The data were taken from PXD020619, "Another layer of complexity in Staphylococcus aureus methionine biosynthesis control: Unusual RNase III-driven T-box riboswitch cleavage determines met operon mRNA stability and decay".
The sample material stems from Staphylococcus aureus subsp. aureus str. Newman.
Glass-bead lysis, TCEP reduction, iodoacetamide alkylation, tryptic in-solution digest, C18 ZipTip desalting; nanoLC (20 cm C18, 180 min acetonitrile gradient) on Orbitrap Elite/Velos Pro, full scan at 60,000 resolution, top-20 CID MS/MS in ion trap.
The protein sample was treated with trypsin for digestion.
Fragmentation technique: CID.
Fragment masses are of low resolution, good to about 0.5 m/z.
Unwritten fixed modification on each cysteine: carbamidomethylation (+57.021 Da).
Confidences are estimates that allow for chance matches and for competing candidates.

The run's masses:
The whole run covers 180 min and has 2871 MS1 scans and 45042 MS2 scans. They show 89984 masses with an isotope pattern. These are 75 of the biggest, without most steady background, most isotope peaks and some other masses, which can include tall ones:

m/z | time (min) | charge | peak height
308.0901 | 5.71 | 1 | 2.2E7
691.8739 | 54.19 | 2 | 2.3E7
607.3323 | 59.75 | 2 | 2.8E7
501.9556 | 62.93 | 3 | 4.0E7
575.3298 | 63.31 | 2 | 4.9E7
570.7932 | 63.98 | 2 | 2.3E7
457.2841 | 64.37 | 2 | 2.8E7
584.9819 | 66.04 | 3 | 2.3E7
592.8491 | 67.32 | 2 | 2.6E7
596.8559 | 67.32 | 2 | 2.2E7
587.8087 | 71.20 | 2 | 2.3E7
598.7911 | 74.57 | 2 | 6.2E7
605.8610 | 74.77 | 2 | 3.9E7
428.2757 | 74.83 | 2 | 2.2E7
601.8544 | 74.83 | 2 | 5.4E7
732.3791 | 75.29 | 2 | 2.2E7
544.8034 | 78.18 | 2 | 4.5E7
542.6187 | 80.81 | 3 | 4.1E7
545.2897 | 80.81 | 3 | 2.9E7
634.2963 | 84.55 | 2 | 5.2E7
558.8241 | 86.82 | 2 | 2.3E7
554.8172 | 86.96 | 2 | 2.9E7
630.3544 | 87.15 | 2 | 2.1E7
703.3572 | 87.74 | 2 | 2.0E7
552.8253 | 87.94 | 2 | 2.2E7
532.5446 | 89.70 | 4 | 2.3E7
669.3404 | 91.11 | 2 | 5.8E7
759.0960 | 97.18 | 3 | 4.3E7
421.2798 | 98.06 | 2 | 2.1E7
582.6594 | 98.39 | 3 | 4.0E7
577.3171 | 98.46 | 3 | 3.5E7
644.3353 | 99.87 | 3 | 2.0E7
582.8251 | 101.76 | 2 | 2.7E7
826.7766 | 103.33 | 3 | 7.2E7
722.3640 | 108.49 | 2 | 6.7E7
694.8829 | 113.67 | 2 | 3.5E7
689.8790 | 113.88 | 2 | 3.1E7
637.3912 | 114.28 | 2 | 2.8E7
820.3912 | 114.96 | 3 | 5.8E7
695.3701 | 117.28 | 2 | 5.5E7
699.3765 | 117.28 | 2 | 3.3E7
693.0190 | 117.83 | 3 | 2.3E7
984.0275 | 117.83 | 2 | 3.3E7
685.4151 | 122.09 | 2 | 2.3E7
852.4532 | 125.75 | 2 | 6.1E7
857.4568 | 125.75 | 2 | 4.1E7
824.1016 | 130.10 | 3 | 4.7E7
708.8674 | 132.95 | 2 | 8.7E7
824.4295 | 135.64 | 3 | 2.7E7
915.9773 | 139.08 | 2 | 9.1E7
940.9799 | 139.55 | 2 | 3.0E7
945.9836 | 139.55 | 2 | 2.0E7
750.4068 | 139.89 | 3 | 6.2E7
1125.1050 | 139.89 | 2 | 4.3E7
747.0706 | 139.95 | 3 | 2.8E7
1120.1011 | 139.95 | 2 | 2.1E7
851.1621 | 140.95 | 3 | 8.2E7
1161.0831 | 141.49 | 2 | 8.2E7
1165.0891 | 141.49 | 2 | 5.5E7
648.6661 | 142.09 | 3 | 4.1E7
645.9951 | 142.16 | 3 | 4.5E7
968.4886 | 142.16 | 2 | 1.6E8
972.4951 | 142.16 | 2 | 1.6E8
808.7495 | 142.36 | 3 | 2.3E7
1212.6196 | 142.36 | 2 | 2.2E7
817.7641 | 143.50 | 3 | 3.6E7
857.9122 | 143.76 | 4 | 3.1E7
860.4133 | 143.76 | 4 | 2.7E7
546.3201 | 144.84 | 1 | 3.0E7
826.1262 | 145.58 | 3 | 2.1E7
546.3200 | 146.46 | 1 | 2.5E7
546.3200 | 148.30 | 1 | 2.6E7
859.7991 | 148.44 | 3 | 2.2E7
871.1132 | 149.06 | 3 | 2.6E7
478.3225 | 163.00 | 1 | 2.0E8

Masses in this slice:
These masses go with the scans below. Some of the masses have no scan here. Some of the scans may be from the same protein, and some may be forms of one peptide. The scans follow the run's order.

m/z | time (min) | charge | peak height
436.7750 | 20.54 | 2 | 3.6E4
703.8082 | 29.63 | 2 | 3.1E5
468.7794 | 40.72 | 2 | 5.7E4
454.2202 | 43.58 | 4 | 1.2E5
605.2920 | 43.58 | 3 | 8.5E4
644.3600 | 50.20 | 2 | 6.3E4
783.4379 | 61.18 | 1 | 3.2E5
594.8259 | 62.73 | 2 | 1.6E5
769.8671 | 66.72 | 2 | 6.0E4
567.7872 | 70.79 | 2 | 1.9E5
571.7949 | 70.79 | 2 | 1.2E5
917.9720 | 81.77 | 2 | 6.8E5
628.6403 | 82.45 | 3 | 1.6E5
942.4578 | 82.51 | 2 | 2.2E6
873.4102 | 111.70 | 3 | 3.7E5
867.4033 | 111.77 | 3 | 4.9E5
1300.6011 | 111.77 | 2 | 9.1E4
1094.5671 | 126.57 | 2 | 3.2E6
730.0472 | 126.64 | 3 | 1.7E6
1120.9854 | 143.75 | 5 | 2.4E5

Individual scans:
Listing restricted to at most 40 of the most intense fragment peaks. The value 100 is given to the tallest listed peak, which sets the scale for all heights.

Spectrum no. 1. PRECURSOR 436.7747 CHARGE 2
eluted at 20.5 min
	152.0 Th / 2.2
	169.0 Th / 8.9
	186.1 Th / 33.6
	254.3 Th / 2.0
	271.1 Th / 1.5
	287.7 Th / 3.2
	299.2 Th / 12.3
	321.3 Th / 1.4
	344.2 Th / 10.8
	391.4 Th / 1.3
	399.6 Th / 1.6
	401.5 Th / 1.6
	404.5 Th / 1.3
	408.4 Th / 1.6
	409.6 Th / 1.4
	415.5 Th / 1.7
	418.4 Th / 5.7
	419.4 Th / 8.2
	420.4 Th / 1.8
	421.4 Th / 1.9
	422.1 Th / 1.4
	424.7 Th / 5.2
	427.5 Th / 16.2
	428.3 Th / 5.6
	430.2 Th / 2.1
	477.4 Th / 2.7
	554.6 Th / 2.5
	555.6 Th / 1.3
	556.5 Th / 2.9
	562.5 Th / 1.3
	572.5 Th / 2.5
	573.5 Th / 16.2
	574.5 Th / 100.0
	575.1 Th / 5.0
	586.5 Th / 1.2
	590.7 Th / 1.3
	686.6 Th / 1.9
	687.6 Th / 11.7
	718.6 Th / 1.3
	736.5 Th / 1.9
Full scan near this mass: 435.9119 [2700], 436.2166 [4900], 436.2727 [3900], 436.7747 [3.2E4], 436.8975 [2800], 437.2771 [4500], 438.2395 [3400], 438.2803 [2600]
Annotation:
477.4 → y4
574.5 → y5 +P
287.7 → y5++
687.6 → y6 +I
344.2 → y6++
186.1 → b2 +GQ
299.2 → b3 +I
556.5 → y5-H2O
169.0 → b2-NH3
427.5 → parent-H2O++
ID: GQIPGVR[Label:13C(6)15N(4)]K[Label:13C(6)15N(2)]
How sure: 99%
Source protein: Small ribosomal subunit protein uS14B (rpsZ, A6QJ79)

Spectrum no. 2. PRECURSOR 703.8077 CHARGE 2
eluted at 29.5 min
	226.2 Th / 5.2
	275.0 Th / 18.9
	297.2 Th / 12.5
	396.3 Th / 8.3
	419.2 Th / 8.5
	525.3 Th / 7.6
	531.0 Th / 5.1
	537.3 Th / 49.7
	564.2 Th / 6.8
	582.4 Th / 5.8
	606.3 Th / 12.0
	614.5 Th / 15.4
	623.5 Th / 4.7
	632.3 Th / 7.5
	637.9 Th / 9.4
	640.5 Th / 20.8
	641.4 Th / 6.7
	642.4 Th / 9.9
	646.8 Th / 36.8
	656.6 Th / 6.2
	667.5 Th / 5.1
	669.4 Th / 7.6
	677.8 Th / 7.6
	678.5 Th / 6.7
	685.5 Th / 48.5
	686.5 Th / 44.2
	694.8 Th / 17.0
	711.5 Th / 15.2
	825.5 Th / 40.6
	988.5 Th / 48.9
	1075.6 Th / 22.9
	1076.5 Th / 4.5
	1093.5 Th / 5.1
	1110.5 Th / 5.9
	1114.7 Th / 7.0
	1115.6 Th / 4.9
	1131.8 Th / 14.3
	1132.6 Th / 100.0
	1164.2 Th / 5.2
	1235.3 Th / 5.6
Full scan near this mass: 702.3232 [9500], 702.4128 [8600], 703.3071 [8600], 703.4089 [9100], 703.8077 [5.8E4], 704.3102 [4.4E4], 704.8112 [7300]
Annotation:
226.2 → y2 +AK[Label:13C(6)15N(2)]
297.2 → y3 +A
396.3 → y4 +V
525.3 → y5 +E
711.5 → y7 +GE
825.5 → y8 +N
988.5 → y9 +Y
1075.6 → y10 +S
1132.6 → y11 +G
646.8 → y12++ +C
275.0 → b2 +NC
419.2 → b4 +GS
582.4 → b5 +Y
1110.5 → b10
1114.7 → y11-H2O
637.9 → y12-H2O++
564.2 → b5-H2O
1093.5 → b10-NH3
1235.3 → b12-NH3
694.8 → parent-H2O++
1076.5 → y10 M+1
ID: NCGSYNGEEVAAK[Label:13C(6)15N(2)]
How sure: 99%
Source protein: Large ribosomal subunit protein bL32 (rpmF, A6QFY1)

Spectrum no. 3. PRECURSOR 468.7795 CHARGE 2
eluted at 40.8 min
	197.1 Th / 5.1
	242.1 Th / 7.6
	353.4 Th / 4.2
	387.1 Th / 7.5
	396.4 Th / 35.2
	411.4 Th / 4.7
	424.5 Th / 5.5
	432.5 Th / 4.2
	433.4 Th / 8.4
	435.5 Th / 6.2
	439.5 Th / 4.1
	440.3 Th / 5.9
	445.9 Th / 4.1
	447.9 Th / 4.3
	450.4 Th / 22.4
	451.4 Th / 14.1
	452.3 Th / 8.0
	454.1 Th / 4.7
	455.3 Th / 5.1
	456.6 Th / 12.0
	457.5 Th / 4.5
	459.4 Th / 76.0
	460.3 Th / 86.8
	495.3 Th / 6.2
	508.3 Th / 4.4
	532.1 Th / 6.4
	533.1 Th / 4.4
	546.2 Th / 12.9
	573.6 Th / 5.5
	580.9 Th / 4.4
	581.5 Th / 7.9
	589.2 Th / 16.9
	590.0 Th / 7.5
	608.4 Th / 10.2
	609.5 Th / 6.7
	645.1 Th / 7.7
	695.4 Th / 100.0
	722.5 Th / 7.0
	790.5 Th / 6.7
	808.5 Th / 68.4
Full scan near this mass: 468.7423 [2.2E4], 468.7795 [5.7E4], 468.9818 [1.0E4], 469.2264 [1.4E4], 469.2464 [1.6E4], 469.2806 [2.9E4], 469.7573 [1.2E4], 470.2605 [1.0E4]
Annotation:
495.3 → y4
608.4 → y5 +L
695.4 → y6 +S
808.5 → y7 +I
242.1 → b2 +KI
459.4 → parent-H2O++
ID: KISLSNFK
How sure: 80%
Source protein: ABC transporter, substrate-binding protein (NWMN_0173, A0A0H3KDN6), if the peptide is right

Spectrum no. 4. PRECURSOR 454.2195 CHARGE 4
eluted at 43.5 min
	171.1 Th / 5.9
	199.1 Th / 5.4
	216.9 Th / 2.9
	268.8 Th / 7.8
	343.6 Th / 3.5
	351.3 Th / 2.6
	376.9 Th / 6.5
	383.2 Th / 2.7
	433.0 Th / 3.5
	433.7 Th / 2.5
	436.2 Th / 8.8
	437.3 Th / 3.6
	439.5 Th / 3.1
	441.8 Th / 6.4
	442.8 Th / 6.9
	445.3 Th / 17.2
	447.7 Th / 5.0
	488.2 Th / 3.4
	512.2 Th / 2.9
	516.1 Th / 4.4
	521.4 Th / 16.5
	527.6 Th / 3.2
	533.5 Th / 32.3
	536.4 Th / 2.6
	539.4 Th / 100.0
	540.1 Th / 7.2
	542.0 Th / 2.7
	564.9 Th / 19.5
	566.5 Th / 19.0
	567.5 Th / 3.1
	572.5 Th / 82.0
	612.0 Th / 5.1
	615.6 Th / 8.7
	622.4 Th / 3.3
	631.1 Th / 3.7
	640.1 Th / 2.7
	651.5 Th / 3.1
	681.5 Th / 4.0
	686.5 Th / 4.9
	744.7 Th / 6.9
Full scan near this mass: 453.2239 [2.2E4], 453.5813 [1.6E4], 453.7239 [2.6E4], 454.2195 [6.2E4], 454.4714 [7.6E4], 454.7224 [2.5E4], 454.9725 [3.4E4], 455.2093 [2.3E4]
Annotation:
351.3 → y3 +FGK
536.4 → y5 +GK
651.5 → y6 +D
521.4 → y9++ +EFN
564.9 → y10++ +S
622.4 → y11++ +D
539.4 → y14+++ +KDE
572.5 → y15+++ +V
199.1 → b2 +VV
533.5 → y14-H2O+++
566.5 → y15-H2O+++
171.1 → a2
ID: VVKDEDSEFNDGKFGK
How sure: 99%
Source protein: ATP-dependent zinc metalloprotease FtsH (ftsH, A0A0H3KEJ6)

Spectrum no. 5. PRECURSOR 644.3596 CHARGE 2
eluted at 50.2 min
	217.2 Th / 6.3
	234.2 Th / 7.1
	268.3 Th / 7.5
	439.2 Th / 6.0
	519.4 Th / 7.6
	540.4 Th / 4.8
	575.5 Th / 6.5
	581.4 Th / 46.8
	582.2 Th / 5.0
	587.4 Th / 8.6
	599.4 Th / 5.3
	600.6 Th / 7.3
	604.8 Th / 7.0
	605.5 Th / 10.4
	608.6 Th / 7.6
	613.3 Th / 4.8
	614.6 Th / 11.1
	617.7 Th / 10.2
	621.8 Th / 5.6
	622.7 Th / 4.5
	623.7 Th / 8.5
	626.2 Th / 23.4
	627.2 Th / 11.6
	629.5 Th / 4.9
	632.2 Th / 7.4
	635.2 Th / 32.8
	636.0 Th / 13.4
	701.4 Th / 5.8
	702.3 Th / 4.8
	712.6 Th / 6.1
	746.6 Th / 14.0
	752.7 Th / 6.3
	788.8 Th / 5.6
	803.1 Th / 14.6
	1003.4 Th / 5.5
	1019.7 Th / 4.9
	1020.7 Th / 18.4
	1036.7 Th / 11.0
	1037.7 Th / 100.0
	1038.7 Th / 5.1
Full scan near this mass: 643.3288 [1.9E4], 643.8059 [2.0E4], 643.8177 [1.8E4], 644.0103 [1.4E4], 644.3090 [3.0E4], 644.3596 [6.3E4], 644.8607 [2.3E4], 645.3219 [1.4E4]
Annotation:
268.3 → y2 +LK[Label:13C(6)15N(2)]
712.6 → y6
1037.7 → y9 +PLD
519.4 → y9++
587.4 → y10++ +K[Label:13C(6)15N(2)]
1020.7 → b9
1019.7 → y9-H2O
234.2 → b2-NH3
635.2 → parent-H2O++
1038.7 → y9 M+1
ID: NK[Label:13C(6)15N(2)]PLDETVDLK[Label:13C(6)15N(2)]
How sure: 55%
Source protein: ATP-dependent zinc metalloprotease FtsH (ftsH, A0A0H3KEJ6), if the peptide is right

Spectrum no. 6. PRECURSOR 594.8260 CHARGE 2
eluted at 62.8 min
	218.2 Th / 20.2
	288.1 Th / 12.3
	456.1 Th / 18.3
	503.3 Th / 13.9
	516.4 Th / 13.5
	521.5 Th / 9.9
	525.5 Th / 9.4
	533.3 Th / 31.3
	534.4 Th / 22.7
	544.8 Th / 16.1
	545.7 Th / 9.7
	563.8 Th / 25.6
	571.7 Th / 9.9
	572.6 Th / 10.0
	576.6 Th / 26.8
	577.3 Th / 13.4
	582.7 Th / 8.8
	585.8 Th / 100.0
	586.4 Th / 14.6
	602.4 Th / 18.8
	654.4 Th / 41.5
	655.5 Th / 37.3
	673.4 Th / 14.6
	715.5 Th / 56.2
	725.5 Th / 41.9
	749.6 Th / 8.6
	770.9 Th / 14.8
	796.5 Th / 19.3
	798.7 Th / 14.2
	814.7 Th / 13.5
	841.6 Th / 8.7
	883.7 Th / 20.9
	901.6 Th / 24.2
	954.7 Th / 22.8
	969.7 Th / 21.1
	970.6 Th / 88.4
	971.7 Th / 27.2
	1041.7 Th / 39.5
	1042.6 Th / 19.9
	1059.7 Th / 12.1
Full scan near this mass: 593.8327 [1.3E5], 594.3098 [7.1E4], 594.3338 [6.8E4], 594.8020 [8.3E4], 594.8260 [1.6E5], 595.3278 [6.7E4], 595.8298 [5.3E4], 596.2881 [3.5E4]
Annotation:
503.3 → y4
602.4 → y5 +V
715.5 → y6 +I
814.7 → y7 +V
901.6 → y8 +S
288.1 → b3 +TGE
796.5 → y7-H2O
883.7 → y8-H2O
585.8 → parent-H2O++
ID: TGESVIVNEIK
How sure: 99%
Source protein: Ribosomal protein L7Ae (rpl7AE, A0A0H3KCF6)

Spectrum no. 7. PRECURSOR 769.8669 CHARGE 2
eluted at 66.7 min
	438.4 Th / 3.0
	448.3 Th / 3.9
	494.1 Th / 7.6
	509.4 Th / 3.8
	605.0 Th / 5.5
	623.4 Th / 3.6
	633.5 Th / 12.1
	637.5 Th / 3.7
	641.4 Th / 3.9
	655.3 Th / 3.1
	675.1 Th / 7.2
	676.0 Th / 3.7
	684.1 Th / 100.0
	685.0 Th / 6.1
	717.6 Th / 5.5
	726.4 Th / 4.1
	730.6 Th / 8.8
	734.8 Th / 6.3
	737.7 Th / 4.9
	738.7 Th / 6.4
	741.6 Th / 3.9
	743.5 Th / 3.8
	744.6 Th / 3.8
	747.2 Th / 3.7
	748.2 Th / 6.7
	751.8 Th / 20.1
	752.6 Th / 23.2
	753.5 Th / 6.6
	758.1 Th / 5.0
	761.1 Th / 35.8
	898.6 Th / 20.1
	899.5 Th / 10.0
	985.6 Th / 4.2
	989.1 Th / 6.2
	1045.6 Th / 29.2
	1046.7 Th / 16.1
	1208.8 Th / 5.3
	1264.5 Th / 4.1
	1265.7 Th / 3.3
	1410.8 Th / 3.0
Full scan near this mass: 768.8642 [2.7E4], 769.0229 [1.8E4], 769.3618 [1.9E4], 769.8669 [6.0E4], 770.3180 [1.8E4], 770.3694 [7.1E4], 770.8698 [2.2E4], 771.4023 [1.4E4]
Annotation:
438.4 → y3 +YKK
509.4 → y4 +A
637.5 → y5 +Q
751.8 → y6 +N
898.6 → y7 +F
1045.6 → y8 +F
1208.8 → y9 +Y
605.0 → y9++
1265.7 → y10 +G
633.5 → y10++
684.1 → y11++ +T
741.6 → y12++ +D
494.1 → b5
641.4 → b6 +F
1264.5 → b11
623.4 → b6-H2O
761.1 → parent-H2O++
899.5 → y7 M+1
1046.7 → y8 M+1
ID: GDTGYFFNQAYKK
How sure: 99%
Source protein: ABC transporter, substrate-binding protein (NWMN_0173, A0A0H3KDN6)

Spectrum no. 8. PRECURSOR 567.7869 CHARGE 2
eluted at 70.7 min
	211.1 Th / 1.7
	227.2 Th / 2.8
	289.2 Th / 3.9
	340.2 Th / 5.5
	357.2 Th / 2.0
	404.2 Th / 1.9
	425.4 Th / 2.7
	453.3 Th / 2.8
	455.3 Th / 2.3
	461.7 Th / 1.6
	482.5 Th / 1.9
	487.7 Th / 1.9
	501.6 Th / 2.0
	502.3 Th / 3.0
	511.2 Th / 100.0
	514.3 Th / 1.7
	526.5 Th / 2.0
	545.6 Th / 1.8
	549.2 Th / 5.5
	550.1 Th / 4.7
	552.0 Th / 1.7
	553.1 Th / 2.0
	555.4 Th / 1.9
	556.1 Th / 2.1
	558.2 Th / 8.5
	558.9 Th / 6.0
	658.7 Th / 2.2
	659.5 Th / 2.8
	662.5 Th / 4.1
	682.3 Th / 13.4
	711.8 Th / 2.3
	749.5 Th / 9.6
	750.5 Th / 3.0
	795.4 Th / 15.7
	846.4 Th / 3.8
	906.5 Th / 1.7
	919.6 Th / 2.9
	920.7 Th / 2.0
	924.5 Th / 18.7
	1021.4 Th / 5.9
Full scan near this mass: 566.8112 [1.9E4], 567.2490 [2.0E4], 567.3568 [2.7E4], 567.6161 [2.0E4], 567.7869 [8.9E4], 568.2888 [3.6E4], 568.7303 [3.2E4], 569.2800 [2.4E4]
Annotation:
289.2 → y3 +AAK
404.2 → y4 +D
682.3 → y6 +DY
795.4 → y7 +I
924.5 → y8 +E
1021.4 → y9 +P
511.2 → y9++
340.2 → b3 +LPE
453.3 → b4 +I
846.4 → b7 +DYD
549.2 → y5-H2O
502.3 → y9-H2O++
425.4 → a4
558.9 → parent-H2O++
ID: LPEIDYDAAK
How sure: 99%
Source protein: ATP-dependent zinc metalloprotease FtsH (ftsH, A0A0H3KEJ6)

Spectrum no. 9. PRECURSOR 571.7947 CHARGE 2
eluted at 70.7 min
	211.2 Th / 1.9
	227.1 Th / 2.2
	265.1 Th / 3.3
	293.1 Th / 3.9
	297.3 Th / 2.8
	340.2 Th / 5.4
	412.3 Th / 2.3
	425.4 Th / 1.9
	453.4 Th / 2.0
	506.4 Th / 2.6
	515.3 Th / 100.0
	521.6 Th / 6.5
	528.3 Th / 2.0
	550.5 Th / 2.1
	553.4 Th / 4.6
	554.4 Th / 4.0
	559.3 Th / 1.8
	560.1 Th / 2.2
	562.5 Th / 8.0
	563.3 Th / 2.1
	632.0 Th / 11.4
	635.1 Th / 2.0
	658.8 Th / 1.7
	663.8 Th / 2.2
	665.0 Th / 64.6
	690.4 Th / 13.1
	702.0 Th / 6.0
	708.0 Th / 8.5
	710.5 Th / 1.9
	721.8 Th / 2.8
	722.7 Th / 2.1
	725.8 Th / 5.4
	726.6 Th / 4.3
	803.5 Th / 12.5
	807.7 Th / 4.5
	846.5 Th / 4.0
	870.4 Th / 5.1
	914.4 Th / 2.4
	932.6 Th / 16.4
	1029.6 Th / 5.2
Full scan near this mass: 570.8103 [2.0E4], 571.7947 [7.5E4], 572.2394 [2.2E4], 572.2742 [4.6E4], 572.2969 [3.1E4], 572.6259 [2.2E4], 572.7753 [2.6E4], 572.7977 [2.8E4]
Compared with scan 8, this peptide measures about 8.02 Da heavier. Recurring here: that scan's b3, b4 and b7. Moved by the same mass: scan 8's y3 to 297.3, y4 to 412.3, y6 to 690.4, y7 to 803.5, y8 to 932.6.
Annotation:
297.3 → y3 +AAK[Label:13C(6)15N(2)]
412.3 → y4 +D
690.4 → y6 +DY
803.5 → y7 +I
932.6 → y8 +E
1029.6 → y9 +P
515.3 → y9++
211.2 → b2 +LP
340.2 → b3 +E
453.4 → b4 +I
846.5 → b7 +DYD
506.4 → y9-H2O++
550.5 → b5-H2O
425.4 → a4
ID: LPEIDYDAAK[Label:13C(6)15N(2)]
How sure: 99%
Source protein: ATP-dependent zinc metalloprotease FtsH (ftsH, A0A0H3KEJ6)

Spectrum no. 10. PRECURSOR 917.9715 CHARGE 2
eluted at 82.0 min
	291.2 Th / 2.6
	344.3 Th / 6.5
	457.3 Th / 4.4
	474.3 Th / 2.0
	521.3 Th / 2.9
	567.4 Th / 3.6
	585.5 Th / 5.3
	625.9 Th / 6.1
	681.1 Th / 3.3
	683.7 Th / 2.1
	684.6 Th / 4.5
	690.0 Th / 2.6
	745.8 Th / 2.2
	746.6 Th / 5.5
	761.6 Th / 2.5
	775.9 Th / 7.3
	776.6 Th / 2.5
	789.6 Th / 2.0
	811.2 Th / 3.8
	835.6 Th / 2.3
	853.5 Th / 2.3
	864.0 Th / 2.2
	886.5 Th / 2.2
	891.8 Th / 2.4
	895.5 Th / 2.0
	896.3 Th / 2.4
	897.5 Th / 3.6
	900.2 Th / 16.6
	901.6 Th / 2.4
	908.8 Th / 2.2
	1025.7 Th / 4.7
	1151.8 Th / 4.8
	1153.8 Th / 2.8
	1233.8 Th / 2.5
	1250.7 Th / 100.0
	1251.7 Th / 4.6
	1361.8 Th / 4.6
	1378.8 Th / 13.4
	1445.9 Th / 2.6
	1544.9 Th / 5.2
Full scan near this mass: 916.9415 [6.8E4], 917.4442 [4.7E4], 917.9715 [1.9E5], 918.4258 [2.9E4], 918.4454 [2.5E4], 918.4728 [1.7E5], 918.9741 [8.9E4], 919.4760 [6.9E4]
Annotation:
291.2 → y3 +SGK
521.3 → y5 +MV
684.6 → y6 +Y
897.5 → y8 +NV
1025.7 → y9 +Q
1153.8 → y10 +Q
1250.7 → y11 +P
625.9 → y11++
1378.8 → y12 +Q
690.0 → y12++
746.6 → y13++ +I
811.2 → y14++ +E
344.3 → b3 +TLE
457.3 → b4 +I
585.5 → b5 +Q
1151.8 → b10
1445.9 → b12 +YM
1544.9 → b13 +V
1233.8 → y11-NH3
1361.8 → y12-NH3
567.4 → b5-H2O
1251.7 → y11 M+1
ID: TLEIQPQQNVYMVSGK
How sure: 99%
Source protein: ATP-dependent zinc metalloprotease FtsH (ftsH, A0A0H3KEJ6)

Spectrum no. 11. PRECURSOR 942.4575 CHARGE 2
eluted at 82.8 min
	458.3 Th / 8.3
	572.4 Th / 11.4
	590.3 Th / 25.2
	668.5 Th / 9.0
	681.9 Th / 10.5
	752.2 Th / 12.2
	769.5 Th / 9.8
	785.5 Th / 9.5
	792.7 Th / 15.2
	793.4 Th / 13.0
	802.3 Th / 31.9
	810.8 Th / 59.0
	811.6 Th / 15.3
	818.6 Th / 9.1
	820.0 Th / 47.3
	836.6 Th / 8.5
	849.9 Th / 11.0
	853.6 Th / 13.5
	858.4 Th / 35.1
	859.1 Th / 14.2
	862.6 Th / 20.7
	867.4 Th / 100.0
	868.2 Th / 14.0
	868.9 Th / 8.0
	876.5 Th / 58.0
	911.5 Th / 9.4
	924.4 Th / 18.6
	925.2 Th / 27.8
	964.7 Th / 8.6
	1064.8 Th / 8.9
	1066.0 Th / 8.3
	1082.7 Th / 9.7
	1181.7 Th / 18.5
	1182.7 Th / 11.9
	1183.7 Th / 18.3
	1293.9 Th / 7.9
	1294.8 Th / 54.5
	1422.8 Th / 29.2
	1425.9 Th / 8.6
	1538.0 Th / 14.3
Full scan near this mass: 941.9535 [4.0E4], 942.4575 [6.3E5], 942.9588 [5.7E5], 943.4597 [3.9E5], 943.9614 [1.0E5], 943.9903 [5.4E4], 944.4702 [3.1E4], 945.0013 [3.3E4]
Annotation:
590.3 → y5
1082.7 → y9
1183.7 → y10 +T
1425.9 → y12 +NQ
802.3 → b7
1181.7 → b10 +K[Label:13C(6)15N(2)]QD
1294.8 → b11 +I
1422.8 → b12 +Q
769.5 → b13++ +D
820.0 → b14++ +T
876.5 → b15++ +L
572.4 → y5-H2O
1293.9 → y11-H2O
785.5 → b7-NH3
818.6 → y7 or y14-H2O++
1182.7 → b10 M+1
ID: TEDINQTK[Label:13C(6)15N(2)]QDIQDTLN
How sure: 99%
Source protein: Uncharacterized protein (NCTC10702_01634, A0A380EGC0)

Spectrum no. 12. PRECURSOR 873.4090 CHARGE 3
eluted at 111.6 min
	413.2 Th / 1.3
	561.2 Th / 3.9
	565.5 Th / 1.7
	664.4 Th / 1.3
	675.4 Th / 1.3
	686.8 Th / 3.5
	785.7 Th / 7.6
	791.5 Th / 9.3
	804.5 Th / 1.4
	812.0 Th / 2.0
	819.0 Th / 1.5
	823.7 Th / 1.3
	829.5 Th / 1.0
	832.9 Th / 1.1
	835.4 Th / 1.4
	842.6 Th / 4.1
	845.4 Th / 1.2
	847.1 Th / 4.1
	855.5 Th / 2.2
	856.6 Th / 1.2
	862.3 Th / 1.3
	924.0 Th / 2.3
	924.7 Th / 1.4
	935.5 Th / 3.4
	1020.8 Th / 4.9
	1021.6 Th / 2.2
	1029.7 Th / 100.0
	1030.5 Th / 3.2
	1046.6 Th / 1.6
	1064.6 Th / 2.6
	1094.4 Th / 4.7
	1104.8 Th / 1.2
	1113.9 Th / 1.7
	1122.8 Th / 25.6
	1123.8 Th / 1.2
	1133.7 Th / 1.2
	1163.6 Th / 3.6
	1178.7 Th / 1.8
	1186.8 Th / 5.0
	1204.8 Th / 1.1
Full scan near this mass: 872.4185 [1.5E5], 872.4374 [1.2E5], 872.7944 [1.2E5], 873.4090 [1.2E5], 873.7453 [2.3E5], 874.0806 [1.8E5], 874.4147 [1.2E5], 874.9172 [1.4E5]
Annotation:
842.6 → y14++
924.0 → y15++ +Y
1029.7 → y17++ +PN
686.8 → y17+++
1094.4 → y18++ +E
1122.8 → y19++ +G
1186.8 → y20++ +Q
791.5 → y20+++
561.2 → b5
935.5 → b8 +PNY
1020.8 → y17-H2O++
ID: DMQGEPNYSSQIAYEIDK[Label:13C(6)15N(2)]EVQR[Label:13C(6)15N(4)]
How sure: 90%
Source protein: ATP-dependent zinc metalloprotease FtsH (ftsH, A0A0H3KEJ6)

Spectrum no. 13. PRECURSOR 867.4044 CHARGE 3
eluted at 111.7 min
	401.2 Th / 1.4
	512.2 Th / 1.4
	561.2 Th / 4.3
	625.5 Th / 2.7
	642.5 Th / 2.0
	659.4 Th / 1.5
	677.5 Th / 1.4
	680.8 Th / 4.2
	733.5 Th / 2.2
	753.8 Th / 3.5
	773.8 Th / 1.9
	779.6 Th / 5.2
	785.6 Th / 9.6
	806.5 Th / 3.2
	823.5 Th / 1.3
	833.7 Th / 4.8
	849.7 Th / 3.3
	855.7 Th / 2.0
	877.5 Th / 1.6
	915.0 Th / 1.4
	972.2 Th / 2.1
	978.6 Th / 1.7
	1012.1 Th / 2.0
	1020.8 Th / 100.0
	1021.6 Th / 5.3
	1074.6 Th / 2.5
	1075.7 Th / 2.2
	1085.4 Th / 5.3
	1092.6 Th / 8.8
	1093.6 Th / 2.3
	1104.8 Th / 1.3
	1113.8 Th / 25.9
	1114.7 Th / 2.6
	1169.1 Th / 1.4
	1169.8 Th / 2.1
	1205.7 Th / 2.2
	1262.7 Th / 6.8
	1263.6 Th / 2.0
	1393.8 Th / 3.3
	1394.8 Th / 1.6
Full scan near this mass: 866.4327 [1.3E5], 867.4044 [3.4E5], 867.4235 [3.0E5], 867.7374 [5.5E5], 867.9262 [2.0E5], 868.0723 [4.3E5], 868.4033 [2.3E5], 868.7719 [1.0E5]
Compared with scan 12, this peptide measures about 18.01 Da lighter. The peaks in common include that scan's b5. Shifted by that mass, divided by the ion's charge: scan 12's y14++ to 833.7, y17++ to 1020.8, y17+++ to 680.8, y18++ to 1085.4, y19++ to 1113.8.
Annotation:
659.4 → y5
833.7 → y14++
972.2 → y16++ +NY
1020.8 → y17++ +P
680.8 → y17+++
1085.4 → y18++ +E
1113.8 → y19++ +G
785.6 → y20+++ +Q
561.2 → b5
1092.6 → b10-NH3
1093.6 → b10-NH3 M+1
ID: DMQGEPNYSSQIAYEIDKEVQR
How sure: 90%
Source protein: ATP-dependent zinc metalloprotease FtsH (ftsH, A0A0H3KEJ6)

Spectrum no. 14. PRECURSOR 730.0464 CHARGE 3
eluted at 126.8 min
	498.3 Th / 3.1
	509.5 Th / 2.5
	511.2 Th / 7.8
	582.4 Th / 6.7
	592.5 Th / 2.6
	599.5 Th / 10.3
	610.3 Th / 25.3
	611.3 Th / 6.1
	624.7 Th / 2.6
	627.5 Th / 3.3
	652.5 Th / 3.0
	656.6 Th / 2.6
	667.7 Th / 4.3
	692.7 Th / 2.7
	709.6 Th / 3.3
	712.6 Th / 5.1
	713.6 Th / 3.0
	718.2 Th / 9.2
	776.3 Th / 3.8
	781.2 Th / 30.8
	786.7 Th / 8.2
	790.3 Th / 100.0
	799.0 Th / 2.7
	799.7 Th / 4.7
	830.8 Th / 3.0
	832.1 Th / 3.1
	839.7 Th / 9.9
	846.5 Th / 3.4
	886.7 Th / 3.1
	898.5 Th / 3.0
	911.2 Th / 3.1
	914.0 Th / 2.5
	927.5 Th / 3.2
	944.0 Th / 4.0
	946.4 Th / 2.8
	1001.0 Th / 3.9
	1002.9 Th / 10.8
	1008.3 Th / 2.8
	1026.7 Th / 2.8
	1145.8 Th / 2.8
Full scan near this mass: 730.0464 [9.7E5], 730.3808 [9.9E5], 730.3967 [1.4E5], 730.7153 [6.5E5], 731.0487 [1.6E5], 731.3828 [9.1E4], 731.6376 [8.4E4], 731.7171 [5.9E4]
Annotation:
498.3 → y4
599.5 → y5 +T
712.6 → y6 +L
799.7 → y7 +S
927.5 → y8 +Q
1026.7 → y9 +V
627.5 → y11++ +VQ
790.3 → y14++ +PNN
839.7 → y15++ +V
511.2 → b4
610.3 → b5 +V
1002.9 → b18++
781.2 → y14-H2O++
786.7 → b14-H2O++
611.3 → b5 M+1
713.6 → y6 M+1
ID: TDFFVPNNVQVQSLTEAIR[Label:13C(6)15N(4)]
How sure: 99%
Source protein: Alkaline shock response membrane anchor protein AmaP (NWMN_2088, A0A0H3K9V4)

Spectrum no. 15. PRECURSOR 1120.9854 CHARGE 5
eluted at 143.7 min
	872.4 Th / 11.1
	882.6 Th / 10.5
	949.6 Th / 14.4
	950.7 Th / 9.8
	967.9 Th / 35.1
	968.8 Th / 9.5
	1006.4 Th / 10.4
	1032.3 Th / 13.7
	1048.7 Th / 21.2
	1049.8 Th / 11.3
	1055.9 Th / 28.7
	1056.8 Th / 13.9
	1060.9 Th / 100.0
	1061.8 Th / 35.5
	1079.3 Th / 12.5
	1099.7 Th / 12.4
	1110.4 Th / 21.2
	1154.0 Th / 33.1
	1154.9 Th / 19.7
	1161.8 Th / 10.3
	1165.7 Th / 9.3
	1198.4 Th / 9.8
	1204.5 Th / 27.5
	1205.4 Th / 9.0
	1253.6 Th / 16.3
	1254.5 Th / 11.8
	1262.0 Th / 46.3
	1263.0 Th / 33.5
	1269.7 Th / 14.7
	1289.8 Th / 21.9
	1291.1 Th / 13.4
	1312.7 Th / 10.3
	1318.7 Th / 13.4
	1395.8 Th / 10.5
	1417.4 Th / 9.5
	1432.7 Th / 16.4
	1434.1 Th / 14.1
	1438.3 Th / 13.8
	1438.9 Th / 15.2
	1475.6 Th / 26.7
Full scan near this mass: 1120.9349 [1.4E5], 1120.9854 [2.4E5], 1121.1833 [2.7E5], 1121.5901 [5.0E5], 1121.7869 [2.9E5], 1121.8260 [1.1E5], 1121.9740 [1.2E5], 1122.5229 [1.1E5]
Annotation: -
ID: none found

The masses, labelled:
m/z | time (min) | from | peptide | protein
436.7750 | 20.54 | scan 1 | GQIPGVR[Label:13C(6)15N(4)]K[Label:13C(6)15N(2)] | rpsZ
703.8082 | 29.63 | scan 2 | NCGSYNGEEVAAK[Label:13C(6)15N(2)] | rpmF
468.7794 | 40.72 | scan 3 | KISLSNFK (uncertain) | ABC transporter, substrate-binding protein (A0A0H3KDN6), if the peptide is right
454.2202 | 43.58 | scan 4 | VVKDEDSEFNDGKFGK | ftsH
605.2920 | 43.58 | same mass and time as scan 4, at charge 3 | VVKDEDSEFNDGKFGK | ftsH
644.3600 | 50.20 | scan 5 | NK[Label:13C(6)15N(2)]PLDETVDLK[Label:13C(6)15N(2)] (uncertain) | ftsH, if the peptide is right
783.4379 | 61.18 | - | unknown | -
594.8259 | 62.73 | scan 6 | TGESVIVNEIK | rpl7AE
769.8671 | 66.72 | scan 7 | GDTGYFFNQAYKK | ABC transporter, substrate-binding protein (A0A0H3KDN6)
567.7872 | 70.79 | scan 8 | LPEIDYDAAK | ftsH
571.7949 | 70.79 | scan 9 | LPEIDYDAAK[Label:13C(6)15N(2)] | ftsH
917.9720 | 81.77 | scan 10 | TLEIQPQQNVYMVSGK | ftsH
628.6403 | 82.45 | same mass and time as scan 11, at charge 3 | TEDINQTK[Label:13C(6)15N(2)]QDIQDTLN | Uncharacterized protein (A0A380EGC0)
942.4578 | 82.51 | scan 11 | TEDINQTK[Label:13C(6)15N(2)]QDIQDTLN | Uncharacterized protein (A0A380EGC0)
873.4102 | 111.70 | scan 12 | DMQGEPNYSSQIAYEIDK[Label:13C(6)15N(2)]EVQR[Label:13C(6)15N(4)] | ftsH
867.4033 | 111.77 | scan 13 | DMQGEPNYSSQIAYEIDKEVQR | ftsH
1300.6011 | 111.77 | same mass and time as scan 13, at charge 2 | DMQGEPNYSSQIAYEIDKEVQR | ftsH
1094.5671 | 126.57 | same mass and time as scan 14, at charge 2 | TDFFVPNNVQVQSLTEAIR[Label:13C(6)15N(4)] | Alkaline shock response membrane anchor protein AmaP (A0A0H3K9V4)
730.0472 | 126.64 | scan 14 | TDFFVPNNVQVQSLTEAIR[Label:13C(6)15N(4)] | Alkaline shock response membrane anchor protein AmaP (A0A0H3K9V4)
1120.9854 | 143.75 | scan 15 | unknown | -

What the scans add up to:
- Scans 4, 8, 9, 10, 12 and 13: 4 peptides of ATP-dependent zinc metalloprotease FtsH (ftsH, A0A0H3KEJ6). These scans cover residues 51-66, 541-562 and 609-634 of its 697 residues. Scan 5 may belong here too.